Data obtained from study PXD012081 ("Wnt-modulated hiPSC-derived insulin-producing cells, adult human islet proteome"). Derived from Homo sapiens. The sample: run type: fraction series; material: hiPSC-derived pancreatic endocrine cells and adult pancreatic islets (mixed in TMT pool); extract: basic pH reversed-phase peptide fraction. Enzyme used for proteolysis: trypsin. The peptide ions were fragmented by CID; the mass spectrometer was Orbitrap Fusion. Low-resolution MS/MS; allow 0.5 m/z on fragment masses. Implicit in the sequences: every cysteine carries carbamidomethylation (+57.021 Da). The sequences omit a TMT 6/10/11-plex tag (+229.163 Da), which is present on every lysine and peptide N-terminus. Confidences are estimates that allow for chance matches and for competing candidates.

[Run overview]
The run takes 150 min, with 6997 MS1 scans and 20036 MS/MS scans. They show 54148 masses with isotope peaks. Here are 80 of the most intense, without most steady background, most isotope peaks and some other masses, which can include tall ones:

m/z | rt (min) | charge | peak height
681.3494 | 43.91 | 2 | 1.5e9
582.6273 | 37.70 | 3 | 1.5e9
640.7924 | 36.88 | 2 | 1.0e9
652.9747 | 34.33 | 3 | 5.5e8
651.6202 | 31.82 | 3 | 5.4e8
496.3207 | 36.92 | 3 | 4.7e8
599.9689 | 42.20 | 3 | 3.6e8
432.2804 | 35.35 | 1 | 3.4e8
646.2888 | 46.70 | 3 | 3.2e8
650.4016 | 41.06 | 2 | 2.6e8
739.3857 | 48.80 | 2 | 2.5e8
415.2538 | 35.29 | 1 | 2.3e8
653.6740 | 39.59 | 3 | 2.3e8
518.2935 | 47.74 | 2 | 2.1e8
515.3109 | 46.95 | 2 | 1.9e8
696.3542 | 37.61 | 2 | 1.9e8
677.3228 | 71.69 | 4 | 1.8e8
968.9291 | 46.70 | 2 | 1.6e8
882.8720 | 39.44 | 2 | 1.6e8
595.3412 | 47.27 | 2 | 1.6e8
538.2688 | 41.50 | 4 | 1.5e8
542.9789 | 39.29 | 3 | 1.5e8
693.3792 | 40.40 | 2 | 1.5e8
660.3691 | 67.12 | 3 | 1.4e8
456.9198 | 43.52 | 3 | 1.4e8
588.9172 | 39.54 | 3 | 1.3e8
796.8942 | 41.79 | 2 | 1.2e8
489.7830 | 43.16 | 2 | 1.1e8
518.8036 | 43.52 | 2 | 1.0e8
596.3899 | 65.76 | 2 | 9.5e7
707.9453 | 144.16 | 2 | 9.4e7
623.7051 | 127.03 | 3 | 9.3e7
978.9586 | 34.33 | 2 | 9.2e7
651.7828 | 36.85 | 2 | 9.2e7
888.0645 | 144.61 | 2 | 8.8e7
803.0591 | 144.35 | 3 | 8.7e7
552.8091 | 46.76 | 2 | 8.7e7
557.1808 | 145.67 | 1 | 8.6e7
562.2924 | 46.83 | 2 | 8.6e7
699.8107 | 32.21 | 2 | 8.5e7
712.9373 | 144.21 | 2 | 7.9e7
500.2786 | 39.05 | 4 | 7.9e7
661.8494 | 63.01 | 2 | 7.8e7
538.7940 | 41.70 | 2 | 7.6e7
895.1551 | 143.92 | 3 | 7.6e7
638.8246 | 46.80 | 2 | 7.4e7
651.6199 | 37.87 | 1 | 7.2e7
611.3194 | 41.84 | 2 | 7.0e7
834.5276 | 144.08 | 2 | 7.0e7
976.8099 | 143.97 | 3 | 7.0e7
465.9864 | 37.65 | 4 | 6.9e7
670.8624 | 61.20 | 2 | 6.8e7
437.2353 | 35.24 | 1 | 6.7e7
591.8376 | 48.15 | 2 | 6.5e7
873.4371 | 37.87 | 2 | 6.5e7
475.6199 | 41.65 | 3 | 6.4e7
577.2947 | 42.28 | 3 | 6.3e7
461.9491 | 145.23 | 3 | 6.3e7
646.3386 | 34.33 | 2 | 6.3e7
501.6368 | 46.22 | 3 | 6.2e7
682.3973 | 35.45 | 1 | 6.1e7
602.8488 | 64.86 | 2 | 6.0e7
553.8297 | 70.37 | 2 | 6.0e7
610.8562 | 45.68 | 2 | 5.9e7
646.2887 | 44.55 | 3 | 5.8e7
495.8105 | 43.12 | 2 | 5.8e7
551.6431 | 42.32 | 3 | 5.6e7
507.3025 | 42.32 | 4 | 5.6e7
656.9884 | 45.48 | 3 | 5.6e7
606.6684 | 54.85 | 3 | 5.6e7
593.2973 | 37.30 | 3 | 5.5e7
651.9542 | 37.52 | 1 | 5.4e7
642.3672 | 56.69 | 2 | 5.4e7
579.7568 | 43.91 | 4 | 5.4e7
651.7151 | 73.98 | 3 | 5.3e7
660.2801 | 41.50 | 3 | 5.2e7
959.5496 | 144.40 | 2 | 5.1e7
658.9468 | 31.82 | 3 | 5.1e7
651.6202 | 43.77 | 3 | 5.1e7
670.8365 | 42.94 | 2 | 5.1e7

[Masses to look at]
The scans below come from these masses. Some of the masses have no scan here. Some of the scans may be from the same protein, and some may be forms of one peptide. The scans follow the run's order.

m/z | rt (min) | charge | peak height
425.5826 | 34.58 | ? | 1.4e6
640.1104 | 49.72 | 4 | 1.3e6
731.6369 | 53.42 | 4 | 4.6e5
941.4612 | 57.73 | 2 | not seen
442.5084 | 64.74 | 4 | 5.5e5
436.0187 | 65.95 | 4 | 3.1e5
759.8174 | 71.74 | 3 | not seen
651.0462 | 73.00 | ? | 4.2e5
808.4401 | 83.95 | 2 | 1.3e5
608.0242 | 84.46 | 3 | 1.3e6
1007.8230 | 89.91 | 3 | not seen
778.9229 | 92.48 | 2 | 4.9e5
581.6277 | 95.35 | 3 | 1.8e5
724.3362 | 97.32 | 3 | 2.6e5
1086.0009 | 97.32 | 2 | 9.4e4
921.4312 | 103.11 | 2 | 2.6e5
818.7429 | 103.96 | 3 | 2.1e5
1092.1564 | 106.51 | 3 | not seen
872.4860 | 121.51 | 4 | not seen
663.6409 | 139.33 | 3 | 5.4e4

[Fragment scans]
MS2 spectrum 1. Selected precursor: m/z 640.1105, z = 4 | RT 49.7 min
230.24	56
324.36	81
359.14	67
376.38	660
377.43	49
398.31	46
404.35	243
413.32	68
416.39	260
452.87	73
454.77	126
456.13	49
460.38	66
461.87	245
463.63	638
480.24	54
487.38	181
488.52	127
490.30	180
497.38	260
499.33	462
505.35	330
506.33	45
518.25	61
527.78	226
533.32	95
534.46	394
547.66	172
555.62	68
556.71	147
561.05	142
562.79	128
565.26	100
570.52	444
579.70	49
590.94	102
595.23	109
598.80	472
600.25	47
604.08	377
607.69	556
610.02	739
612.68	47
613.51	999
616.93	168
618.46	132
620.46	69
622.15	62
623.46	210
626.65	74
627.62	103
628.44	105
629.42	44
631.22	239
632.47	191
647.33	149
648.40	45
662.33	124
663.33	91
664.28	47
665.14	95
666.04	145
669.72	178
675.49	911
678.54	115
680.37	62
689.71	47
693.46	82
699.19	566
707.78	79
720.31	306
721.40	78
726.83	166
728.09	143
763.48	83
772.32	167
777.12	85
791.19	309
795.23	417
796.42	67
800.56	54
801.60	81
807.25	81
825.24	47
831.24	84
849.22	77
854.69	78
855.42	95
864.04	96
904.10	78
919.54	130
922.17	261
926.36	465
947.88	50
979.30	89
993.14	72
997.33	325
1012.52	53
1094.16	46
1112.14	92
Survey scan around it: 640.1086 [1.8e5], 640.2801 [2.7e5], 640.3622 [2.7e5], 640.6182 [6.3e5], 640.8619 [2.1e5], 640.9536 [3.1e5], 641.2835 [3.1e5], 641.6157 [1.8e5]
Peaks accounted for: y1+ +K = 376.38; y2+ +S = 463.63; y3+ +A = 534.46; y5+ +GE = 720.31; y14++ = 864.04; b3++ +KED = 416.39; b8++ = 678.54; b10++ +PQ = 791.19; b12++ +QE = 919.54; b12+++ = 613.51; b14+++ +GE = 675.49; b15+++ +A = 699.19; y1+ 13C = 377.43; y5+ 13C = 721.40
Interpretation: KEDLRPSAPQQEGEASK (confident)

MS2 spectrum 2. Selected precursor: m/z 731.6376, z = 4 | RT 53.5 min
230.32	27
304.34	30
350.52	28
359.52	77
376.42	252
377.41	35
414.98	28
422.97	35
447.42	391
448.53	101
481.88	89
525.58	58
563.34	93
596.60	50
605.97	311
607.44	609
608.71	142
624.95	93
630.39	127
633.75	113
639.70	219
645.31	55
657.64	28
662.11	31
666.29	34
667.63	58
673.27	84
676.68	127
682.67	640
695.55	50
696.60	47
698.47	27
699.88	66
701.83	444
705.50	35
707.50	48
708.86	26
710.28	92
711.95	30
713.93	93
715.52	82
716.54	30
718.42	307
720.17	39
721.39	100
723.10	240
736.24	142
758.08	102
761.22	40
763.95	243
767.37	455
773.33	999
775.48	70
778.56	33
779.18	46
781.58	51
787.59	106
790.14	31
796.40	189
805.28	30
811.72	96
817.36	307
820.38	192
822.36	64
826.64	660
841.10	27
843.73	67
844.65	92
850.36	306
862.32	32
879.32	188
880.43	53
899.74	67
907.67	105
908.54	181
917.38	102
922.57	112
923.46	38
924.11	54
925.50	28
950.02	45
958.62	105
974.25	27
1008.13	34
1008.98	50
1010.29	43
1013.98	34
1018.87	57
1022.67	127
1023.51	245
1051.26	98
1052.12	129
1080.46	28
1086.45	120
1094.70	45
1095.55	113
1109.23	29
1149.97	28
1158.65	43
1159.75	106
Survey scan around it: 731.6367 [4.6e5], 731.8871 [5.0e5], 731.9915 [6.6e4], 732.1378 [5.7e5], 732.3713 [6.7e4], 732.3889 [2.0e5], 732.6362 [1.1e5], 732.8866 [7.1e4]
Peaks accounted for: y1+ +K = 376.42; y2+ +A = 447.42; y3+ +C = 607.44; y6+ +GSQ = 879.32; b9++ = 787.59; b10+++ +L = 563.34; b11+++ +Q = 605.97; b12++ +T = 958.62; b12+++ = 639.70; b13++ +E = 1023.51; b13+++ = 682.67; b14+++ +G = 701.83; b15++ +S = 1095.55; b16+++ +Q = 773.33; b17+++ +C = 826.64; b18+++ +A = 850.36; y4-NH3+ = 718.42; y1+ 13C = 377.41; y2+ 13C = 448.53; y6+ 13C = 880.43
Interpretation: RSPEEKQEMLQTEGSQCAK (confident)

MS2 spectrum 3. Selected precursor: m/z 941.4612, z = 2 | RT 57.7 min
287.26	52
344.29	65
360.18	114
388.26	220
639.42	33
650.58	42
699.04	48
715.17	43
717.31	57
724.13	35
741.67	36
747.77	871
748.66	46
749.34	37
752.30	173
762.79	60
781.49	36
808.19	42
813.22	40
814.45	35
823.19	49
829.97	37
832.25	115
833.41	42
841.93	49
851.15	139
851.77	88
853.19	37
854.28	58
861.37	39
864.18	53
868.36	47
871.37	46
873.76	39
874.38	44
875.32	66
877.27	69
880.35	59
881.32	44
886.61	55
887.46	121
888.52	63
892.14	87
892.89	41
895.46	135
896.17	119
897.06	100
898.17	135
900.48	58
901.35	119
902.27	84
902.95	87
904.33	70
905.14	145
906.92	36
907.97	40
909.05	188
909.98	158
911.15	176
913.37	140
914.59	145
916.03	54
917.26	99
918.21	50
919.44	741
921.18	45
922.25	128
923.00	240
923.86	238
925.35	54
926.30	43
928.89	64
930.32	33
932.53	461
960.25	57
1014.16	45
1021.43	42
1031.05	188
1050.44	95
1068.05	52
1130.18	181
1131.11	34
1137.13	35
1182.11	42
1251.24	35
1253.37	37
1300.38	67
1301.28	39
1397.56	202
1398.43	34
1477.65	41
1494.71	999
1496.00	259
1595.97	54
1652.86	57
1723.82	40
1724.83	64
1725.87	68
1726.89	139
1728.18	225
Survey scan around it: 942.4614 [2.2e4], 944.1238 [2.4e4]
Peaks accounted for: y6+ = 832.25; y7+ +Q = 960.25; y8+ +A = 1031.05; y9+ +V = 1130.18; y11+ +GL = 1300.38; y12+ +P = 1397.56; y13+ +P = 1494.71; y13++ = 747.77; b1+ +G = 287.26; b2+ +T = 388.26; b5+ +PPG = 639.42; b6+ +L = 752.30; b7+ +V = 851.15; b8+ +A = 922.25; b9+ +Q = 1050.44; y8-NH3+ = 1014.16; b8-H2O+ = 904.33; a2+ = 360.18; precursor-H2O++ = 932.53; y9+ 13C = 1131.11; y11+ 13C = 1301.28; y12+ 13C = 1398.43
Interpretation: GTPPGLVAQSCCYSR (confident)

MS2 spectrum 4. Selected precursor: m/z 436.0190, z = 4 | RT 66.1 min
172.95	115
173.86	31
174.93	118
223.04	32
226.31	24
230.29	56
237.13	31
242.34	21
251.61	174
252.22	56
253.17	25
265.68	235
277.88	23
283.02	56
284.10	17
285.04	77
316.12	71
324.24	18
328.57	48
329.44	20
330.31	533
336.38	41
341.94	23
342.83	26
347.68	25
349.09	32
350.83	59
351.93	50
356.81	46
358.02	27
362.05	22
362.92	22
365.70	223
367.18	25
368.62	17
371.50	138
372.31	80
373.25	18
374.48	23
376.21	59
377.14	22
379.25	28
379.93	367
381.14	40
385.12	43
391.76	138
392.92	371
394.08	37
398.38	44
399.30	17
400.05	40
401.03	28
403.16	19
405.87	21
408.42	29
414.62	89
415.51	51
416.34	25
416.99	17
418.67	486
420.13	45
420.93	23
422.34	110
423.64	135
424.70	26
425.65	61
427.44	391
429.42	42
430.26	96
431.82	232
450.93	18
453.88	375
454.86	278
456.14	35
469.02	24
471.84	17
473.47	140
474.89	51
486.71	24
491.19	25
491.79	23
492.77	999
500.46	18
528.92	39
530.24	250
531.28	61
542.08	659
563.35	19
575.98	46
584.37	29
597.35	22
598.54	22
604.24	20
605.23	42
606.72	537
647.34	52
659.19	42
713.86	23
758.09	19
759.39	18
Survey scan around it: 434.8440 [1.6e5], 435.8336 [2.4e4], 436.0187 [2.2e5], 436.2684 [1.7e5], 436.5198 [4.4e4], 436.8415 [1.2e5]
Peaks accounted for: y1+ +K = 376.21; y2+ +P = 473.47; y6++ = 492.77; y7++ +V = 542.08; y8++ +E = 606.72; b2+ +YH = 530.24; b2++ = 265.68; b3++ +E = 330.31; b4++ +V = 379.93; b8+++ = 423.64; b5-H2O++ or y5-NH3++ = 427.44; precursor-H2O++++ = 431.82; y1+ 13C = 377.14; b2+ 13C = 531.28
Interpretation: YHEVLQLRPK (probable)

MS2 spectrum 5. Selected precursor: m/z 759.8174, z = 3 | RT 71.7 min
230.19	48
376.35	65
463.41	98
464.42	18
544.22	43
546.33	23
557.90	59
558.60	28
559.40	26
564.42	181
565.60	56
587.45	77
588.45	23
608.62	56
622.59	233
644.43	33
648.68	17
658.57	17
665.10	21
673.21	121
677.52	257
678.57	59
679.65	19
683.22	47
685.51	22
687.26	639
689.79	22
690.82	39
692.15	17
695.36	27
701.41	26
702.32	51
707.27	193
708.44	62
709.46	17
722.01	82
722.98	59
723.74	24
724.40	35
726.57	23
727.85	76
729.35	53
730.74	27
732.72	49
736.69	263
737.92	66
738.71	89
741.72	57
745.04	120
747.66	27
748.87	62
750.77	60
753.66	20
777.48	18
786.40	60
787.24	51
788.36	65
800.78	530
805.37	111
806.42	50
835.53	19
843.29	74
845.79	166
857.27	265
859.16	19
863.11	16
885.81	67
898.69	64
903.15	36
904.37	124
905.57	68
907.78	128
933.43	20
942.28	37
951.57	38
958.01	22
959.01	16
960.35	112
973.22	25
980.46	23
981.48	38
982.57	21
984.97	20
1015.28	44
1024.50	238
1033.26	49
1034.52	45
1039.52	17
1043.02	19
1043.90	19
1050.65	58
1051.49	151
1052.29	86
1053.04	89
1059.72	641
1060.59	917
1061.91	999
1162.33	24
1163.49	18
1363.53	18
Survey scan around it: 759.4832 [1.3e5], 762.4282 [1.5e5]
Peaks accounted for: y1+ +K = 376.35; y2+ +S = 463.41; y3+ +T = 564.42; y4+ +L = 677.52; y5+ +Q = 805.37; y11++ = 845.79; b1+ +K = 587.45; b2+ +G = 644.43; b5++ +IKE = 622.59; b6++ +E = 687.26; b7++ +V = 736.69; b8++ +Q = 800.78; b9++ +L = 857.27; b10++ +T = 907.78; y2+ 13C = 464.42; y3+ 13C = 565.60; b1+ 13C = 588.45; y4+ 13C = 678.57; y5+ 13C = 806.42
Interpretation: KGIKEEVQLTSK isolated at M+1 (confident)

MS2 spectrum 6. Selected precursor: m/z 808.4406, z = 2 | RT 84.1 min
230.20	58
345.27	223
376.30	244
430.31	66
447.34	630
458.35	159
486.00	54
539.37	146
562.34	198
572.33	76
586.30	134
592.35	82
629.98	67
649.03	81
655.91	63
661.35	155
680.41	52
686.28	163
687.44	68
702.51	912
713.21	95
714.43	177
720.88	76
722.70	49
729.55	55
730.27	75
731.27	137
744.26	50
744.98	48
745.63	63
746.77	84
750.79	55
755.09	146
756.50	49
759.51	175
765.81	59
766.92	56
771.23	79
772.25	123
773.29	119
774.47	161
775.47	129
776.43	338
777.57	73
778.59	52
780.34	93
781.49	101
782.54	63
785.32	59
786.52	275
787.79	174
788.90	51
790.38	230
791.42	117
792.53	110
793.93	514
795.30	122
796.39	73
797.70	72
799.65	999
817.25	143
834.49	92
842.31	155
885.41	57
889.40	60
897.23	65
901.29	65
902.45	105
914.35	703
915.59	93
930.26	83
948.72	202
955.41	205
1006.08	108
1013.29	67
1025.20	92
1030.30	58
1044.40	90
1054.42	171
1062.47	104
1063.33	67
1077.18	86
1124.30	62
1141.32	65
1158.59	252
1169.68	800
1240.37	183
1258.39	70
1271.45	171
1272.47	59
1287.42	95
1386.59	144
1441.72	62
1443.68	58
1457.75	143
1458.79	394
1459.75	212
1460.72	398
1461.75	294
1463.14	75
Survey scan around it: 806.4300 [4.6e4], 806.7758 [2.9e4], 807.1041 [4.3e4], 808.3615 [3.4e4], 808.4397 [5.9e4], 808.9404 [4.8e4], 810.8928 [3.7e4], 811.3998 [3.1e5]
Peaks accounted for: y1+ +K = 376.30; y2+ +Y = 539.37; y3+ +Y = 702.51; y4+ +D = 817.25; y6+ +NI = 1044.40; y7+ +N = 1158.59; y8+ +I = 1271.45; b1+ +D = 345.27; b2+ +I = 458.35; b3+ +N = 572.33; b4+ +N = 686.28; b6+ +ID = 914.35; b5-H2O+ = 781.49; a2+ = 430.31; precursor-H2O++ = 799.65; b4+ 13C = 687.44; y8+ 13C = 1272.47
Interpretation: DINNIDYYK (confident)

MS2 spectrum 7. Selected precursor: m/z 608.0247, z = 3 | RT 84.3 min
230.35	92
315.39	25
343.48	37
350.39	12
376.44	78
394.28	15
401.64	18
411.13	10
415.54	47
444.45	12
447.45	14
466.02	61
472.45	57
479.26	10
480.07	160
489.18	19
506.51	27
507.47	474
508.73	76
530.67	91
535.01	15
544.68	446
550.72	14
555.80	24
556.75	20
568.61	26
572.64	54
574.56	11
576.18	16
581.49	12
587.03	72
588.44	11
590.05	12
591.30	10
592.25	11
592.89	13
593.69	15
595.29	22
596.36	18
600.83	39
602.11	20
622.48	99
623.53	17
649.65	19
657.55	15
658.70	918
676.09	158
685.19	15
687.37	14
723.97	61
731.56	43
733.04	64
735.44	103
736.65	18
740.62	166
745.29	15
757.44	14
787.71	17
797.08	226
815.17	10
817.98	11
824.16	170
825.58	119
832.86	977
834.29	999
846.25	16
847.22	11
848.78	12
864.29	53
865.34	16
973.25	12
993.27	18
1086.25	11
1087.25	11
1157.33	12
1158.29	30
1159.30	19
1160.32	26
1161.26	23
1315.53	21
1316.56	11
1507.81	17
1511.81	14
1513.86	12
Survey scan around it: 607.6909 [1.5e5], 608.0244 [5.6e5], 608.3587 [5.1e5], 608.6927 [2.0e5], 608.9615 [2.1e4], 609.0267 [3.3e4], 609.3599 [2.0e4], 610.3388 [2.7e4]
Peaks accounted for: y1+ +K = 376.44; y2+ +M = 507.47; y3+ +D = 622.48; y4+ +L = 735.44; y7++ +KEE = 676.09; y8++ +E = 740.62; b1+ +I = 343.48; b2+ +E = 472.45; b3++ +K = 415.54; b4++ +E = 480.07; b5++ +E = 544.68; b7++ +LD = 658.70; b8++ +M = 723.97; y8-H2O++ = 731.56; a1+ = 315.39; precursor-H2O+++ = 602.11; y3+ 13C = 623.53
Interpretation: IEKEELDMK (confident)

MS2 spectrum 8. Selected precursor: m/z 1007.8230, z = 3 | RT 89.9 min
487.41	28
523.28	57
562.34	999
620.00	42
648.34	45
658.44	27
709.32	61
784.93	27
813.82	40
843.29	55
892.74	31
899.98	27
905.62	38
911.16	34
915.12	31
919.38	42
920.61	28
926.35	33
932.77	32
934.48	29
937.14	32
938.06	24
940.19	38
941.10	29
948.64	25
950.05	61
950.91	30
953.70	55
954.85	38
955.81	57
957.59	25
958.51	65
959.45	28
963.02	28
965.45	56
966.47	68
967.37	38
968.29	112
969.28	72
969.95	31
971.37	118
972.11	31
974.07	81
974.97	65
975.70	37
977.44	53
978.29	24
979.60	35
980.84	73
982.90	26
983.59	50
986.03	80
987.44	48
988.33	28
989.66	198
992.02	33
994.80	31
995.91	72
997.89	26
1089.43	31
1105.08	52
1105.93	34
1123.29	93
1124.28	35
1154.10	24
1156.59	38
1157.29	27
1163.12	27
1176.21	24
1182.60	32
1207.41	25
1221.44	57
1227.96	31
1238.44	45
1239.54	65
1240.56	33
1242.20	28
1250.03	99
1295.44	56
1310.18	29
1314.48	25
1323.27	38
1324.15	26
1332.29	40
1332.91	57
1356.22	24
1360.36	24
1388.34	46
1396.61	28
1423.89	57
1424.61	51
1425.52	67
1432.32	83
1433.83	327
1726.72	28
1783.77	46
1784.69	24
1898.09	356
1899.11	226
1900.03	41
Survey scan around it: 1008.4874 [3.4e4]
Peaks accounted for: y2+ +FK = 523.28; y4+ +GE = 709.32; y6+ +GK = 1123.29; y6++ = 562.34; y10++ = 784.93; y16++ = 1154.10; y17++ +G = 1182.60; y18++ +N = 1239.54; b6+ = 843.29; b7+ +M = 974.07; b13+ = 1726.72; b14+ +G = 1783.77; b19++ = 1250.03; b7+ 13C = 974.97; y6+ 13C = 1124.28; b14+ 13C = 1784.69
Interpretation: QGENGQMMSCTCLGN[Deamidated]GKGEFK (confident)

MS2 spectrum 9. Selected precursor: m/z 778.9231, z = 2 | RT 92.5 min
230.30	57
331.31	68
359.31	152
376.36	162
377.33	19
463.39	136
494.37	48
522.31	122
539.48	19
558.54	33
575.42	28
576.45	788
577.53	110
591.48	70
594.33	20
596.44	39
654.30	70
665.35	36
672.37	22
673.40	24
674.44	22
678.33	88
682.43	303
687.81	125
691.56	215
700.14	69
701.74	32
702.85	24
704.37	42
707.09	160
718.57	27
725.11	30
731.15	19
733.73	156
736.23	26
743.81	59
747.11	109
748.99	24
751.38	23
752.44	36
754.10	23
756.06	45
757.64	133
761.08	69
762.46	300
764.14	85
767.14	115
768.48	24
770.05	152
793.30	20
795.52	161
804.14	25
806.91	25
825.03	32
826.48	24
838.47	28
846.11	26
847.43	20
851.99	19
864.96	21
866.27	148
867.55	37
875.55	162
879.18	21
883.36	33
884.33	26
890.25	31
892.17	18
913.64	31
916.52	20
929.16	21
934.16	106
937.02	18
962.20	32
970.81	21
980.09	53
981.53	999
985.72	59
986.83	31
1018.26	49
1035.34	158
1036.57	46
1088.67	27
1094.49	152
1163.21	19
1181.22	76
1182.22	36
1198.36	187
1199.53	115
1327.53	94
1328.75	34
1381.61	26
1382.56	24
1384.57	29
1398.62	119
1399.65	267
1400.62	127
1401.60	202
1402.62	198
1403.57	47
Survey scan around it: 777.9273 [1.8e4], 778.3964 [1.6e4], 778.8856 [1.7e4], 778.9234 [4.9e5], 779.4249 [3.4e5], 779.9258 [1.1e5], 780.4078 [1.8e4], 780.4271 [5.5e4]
Peaks accounted for: y1+ +K = 376.36; y2+ +S = 463.39; y3+ +L = 576.45; y4+ +D = 691.56; y5+ +A = 762.46; y6+ +I = 875.55; b1+ +E = 359.31; b2+ +Y = 522.31; b3+ +C = 682.43; b4+ +I = 795.52; b5+ +A = 866.27; b6+ +D = 981.53; b7+ +L = 1094.49; y4-H2O+ = 673.40; a1+ = 331.31; a2+ = 494.37; a3+ = 654.30; precursor-H2O++ = 770.05; y1+ 13C = 377.33; y3+ 13C = 577.53
Interpretation: EYCIADLSK (confident)

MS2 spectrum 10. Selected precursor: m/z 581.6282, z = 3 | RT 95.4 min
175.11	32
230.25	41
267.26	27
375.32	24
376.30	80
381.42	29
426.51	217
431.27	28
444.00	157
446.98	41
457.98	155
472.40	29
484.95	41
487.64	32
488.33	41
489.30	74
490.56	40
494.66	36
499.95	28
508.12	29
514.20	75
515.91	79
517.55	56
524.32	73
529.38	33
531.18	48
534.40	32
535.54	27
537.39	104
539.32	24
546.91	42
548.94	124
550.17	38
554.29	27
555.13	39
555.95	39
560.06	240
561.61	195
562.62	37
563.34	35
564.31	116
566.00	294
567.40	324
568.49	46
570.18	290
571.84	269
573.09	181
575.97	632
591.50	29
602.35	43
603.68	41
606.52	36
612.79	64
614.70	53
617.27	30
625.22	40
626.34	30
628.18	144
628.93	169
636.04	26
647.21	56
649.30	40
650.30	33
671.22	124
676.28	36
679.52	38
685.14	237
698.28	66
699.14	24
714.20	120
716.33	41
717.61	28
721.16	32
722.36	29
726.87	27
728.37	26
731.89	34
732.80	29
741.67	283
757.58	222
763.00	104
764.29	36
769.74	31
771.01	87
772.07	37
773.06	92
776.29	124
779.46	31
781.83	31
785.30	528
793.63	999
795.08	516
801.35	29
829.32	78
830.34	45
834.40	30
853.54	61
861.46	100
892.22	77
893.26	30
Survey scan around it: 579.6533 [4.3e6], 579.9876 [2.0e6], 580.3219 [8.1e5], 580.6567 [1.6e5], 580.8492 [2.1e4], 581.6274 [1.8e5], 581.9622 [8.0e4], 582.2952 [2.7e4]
Peaks accounted for: nothing assigned
Interpretation: no peptide assigned

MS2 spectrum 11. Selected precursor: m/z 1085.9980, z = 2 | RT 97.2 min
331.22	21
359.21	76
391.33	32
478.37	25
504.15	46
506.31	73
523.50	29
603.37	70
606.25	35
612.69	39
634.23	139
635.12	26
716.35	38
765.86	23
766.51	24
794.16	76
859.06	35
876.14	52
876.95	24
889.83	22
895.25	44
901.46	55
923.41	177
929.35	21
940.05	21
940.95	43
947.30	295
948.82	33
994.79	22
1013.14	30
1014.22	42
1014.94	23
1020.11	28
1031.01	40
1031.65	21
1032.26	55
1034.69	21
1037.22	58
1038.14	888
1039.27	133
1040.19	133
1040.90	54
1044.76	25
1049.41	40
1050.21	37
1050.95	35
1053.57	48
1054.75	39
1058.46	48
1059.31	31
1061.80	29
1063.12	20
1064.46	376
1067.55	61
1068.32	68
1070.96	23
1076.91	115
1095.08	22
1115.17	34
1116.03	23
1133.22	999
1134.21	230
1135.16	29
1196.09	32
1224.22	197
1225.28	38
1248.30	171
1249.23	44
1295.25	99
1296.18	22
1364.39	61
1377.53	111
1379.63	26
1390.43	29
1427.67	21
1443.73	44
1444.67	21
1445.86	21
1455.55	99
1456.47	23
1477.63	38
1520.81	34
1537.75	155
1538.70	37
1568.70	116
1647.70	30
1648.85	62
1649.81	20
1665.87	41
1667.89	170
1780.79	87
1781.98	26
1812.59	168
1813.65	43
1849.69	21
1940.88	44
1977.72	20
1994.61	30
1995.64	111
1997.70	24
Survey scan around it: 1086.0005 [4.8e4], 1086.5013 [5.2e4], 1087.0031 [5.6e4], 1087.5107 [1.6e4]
Peaks accounted for: y3+ +SER = 391.33; y4+ +L = 504.15; y5+ +V = 603.37; y6+ +I = 716.35; y8+ +AC = 947.30; y10+ +GE = 1133.22; y11+ +D = 1248.30; y12+ +E = 1377.53; y13+ +C = 1537.75; y15+ +FQ = 1812.59; b1+ +E = 359.21; b2+ +F = 506.31; b3+ +Q = 634.23; b4+ +C = 794.16; b5+ +E = 923.41; b6+ +D = 1038.14; b8+ +GE = 1224.22; b9+ +A = 1295.25; b10+ +C = 1455.55; b11+ +I = 1568.70; b12+ +V = 1667.89; b13+ +L = 1780.79; y8-H2O+ = 929.35; y9-H2O+ = 1058.46; y14-H2O+ = 1647.70; b14-H2O+ = 1849.69; a1+ = 331.22; a2+ = 478.37; a3+ = 606.25; a7+ = 1067.55; precursor-H2O++ = 1076.91; b3+ 13C = 635.12; b6+ 13C = 1039.27; y9-H2O+ 13C = 1059.31; y10+ 13C = 1134.21; b8+ 13C = 1225.28; y11+ 13C = 1249.23; b9+ 13C = 1296.18; b10+ 13C = 1456.47; y13+ 13C = 1538.70; b13+ 13C = 1781.98; y15+ 13C = 1813.65
Interpretation: EFQCEDGEACIVLSER (confident)

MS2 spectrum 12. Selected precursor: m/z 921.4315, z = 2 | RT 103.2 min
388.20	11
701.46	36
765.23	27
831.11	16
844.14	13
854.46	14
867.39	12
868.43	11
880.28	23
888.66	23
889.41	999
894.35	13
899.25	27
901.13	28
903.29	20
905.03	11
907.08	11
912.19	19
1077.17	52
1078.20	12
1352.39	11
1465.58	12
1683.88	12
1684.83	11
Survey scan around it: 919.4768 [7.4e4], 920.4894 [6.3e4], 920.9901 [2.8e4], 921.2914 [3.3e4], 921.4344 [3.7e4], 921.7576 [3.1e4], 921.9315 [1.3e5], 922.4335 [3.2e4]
Peaks accounted for: y4+ = 388.20; y9+ = 1077.17; b4+ = 765.23; y9+ 13C = 1078.20
Interpretation: M[Oxidation]LCDTWCIEAAAR (probable)

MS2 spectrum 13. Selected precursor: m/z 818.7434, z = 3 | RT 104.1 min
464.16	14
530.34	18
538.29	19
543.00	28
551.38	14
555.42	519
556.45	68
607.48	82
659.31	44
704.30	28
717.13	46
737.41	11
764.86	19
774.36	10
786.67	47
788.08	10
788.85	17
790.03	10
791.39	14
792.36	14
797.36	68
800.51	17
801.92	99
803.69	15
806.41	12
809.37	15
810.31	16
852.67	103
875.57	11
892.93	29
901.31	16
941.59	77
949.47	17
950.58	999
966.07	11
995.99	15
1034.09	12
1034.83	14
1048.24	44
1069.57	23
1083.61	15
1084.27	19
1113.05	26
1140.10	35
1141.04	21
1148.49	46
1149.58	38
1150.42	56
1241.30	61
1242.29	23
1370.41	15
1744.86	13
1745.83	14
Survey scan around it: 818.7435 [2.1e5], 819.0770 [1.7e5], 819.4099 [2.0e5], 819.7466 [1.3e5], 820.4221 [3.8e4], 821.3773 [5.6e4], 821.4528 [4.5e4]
Peaks accounted for: y5+ = 555.42; y8++ +GKD = 543.00; y9++ +E = 607.48; y12++ +NCD = 801.92; y16++ = 1069.57; b5+ = 852.67; b11++ = 892.93; b12++ +D = 950.58; b12-H2O++ = 941.59; y5+ 13C = 556.45
Interpretation: SFSWDNCDEGKDPAVIR (confident)

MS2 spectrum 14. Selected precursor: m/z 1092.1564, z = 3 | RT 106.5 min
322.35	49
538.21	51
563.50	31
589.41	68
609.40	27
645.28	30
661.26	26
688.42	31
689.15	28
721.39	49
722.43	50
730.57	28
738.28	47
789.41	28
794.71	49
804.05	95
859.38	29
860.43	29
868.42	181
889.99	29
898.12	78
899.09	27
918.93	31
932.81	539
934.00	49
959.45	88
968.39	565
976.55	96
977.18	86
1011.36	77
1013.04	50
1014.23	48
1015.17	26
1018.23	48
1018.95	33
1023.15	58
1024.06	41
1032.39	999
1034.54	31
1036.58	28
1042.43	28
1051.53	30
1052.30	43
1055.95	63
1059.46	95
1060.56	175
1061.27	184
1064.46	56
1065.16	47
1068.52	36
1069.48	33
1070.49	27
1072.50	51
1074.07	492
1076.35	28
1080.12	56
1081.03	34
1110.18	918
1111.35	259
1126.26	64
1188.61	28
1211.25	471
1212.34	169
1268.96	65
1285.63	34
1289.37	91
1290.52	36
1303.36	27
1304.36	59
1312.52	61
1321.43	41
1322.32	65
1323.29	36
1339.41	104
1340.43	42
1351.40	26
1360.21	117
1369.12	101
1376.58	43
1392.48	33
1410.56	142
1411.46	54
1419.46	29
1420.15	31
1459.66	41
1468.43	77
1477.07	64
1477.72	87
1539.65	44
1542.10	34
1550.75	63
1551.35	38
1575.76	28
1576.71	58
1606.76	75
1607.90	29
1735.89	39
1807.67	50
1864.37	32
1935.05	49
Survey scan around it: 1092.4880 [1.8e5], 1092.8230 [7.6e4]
Peaks accounted for: y4+ = 538.21; y6+ +SI = 738.28; y7+ +C = 898.12; y9+ +PD = 1110.18; y10+ +T = 1211.25; y11+ +Q = 1339.41; y13+ +EA = 1539.65; b4+ = 722.43; b7+ +SSD = 1011.36; b8+ +D = 1126.26; b9+ +Y = 1289.37; b10+ +S = 1376.58; b12++ +TE = 804.05; b13++ +E = 868.42; b14++ +E = 932.81; b15++ +A = 968.39; b16++ +Q = 1032.39; b20++ = 1268.96; b21++ +S = 1312.52; b22++ +I = 1369.12; b23++ +T = 1419.46; b24++ +D = 1477.07; y11-H2O+ = 1321.43; y12-H2O+ = 1392.48; b15-H2O++ = 959.45; b22-H2O++ = 1360.21; y12+ or b23-H2O++ = 1410.56; y9+ 13C = 1111.35; y10+ 13C = 1212.34; b9+ 13C = 1290.52; y11+ 13C = 1340.43
Interpretation: IHELSSDDYSTEEEAQTPDCSITDFR (confident)

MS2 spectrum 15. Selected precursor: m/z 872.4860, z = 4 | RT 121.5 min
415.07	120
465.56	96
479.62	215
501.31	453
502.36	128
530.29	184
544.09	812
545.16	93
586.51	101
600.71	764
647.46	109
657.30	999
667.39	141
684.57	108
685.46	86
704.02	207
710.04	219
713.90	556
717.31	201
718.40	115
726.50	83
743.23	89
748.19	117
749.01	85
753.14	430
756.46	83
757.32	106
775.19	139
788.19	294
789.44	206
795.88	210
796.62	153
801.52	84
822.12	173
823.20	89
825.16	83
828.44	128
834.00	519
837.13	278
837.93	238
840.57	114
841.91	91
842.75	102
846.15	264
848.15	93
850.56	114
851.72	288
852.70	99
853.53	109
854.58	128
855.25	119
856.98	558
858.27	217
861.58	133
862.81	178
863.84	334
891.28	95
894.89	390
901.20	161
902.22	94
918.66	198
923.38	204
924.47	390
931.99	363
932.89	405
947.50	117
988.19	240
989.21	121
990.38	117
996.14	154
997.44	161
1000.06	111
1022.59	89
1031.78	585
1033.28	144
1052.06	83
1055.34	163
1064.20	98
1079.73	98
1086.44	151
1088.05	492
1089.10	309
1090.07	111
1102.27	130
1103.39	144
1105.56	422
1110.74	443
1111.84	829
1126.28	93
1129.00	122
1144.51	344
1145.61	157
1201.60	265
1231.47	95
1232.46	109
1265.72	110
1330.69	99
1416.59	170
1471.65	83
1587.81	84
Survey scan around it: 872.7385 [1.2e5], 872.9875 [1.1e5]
Peaks accounted for: y4+ = 501.31; y6+ +SE = 717.31; y7+ +A = 788.19; y11+ = 1231.47; y15++ = 988.19; y16++ +S = 1031.78; y17++ +L = 1088.05; y18++ +L = 1144.51; y20++ +EI = 1265.72; b3+ +KLQ = 828.44; b3++ = 415.07; b5++ +EE = 544.09; b6++ +I = 600.71; b7++ +L = 657.30; b8++ +L = 713.90; b12++ = 1064.20; b13++ +E = 1129.00; b13+++ = 753.14; b15+++ +EN = 834.00; b18+++ +SLA = 924.47; y4+ 13C = 502.36; y6+ 13C = 718.40
Interpretation: KLQEEILLSEKQEENSLASEPQTR (confident)

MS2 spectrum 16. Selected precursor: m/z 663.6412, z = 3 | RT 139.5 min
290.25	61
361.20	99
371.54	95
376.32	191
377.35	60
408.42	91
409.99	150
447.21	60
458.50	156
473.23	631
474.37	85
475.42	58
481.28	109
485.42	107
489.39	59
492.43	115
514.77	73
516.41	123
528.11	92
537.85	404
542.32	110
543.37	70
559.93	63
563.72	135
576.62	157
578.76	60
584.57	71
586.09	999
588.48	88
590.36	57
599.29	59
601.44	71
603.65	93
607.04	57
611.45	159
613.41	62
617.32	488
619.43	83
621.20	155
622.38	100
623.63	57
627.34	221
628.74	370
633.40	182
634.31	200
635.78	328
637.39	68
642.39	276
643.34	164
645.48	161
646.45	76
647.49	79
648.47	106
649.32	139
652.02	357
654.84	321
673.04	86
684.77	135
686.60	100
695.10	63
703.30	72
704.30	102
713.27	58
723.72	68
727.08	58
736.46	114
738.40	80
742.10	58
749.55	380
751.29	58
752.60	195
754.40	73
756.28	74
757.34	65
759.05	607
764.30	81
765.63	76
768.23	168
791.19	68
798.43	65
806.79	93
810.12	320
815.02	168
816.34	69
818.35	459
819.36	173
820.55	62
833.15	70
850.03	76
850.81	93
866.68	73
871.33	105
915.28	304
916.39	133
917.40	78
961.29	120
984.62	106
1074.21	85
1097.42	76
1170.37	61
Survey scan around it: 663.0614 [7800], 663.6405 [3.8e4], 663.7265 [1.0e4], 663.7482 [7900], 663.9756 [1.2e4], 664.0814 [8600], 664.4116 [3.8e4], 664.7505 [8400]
Peaks accounted for: y2+ +DR = 290.25; y3+ +A = 361.20; y5+ +EM = 621.20; y6+ +M[Oxidation] = 768.23; y7+ +F = 915.28; y7++ = 458.50; y8++ +L = 514.77; y9++ +Q = 578.76; y11++ +SE = 686.60; b3+ +NCI = 617.32; b4+ +S = 704.30; b6+ +EQ = 961.29; b7++ +L = 537.85; b8++ +F = 611.45; b9++ +M[Oxidation] = 684.77; b10++ +E = 749.55; b12++ +MA = 850.81; b3-H2O+ = 599.29; b5-NH3+ = 816.34; y7+ 13C = 916.39
Interpretation: NCISEQLFM[Oxidation]EMADR (confident)

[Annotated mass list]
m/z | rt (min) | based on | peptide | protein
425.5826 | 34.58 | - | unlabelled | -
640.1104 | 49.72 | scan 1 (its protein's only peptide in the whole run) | KEDLRPSAPQQEGEASK | SNCG (rests on one peptide)
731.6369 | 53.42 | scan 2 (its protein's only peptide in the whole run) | RSPEEKQEMLQTEGSQCAK | ATP6V1H (rests on one peptide)
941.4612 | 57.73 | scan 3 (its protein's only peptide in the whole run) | GTPPGLVAQSCCYSR | ATAT1 (rests on one peptide)
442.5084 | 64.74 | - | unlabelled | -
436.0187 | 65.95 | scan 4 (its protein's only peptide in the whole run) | YHEVLQLRPK | PDGFC (rests on one peptide)
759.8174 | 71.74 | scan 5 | KGIKEEVQLTSK isolated at M+1 | GCN1
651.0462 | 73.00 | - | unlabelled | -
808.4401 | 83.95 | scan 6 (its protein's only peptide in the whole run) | DINNIDYYK | FGFR2 (rests on one peptide)
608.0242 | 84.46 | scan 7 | IEKEELDMK | NUDCD1
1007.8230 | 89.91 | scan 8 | QGENGQMMSCTCLGN[Deamidated]GKGEFK | FN1
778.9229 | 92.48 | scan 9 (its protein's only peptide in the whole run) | EYCIADLSK | FRA10AC1 (rests on one peptide)
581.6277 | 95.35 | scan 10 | unlabelled | -
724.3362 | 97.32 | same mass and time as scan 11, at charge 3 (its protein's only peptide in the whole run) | EFQCEDGEACIVLSER | SORL1 (rests on one peptide)
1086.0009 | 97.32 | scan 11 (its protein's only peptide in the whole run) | EFQCEDGEACIVLSER | SORL1 (rests on one peptide)
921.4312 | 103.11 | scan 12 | M[Oxidation]LCDTWCIEAAAR | ACADVL
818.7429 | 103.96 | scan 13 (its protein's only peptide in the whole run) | SFSWDNCDEGKDPAVIR | GM2A (rests on one peptide)
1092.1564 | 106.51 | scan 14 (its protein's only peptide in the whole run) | IHELSSDDYSTEEEAQTPDCSITDFR | TTC17 (rests on one peptide)
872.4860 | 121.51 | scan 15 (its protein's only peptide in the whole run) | KLQEEILLSEKQEENSLASEPQTR | CECR2 (rests on one peptide)
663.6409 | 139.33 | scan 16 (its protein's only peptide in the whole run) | NCISEQLFM[Oxidation]EMADR | NAGA (rests on one peptide)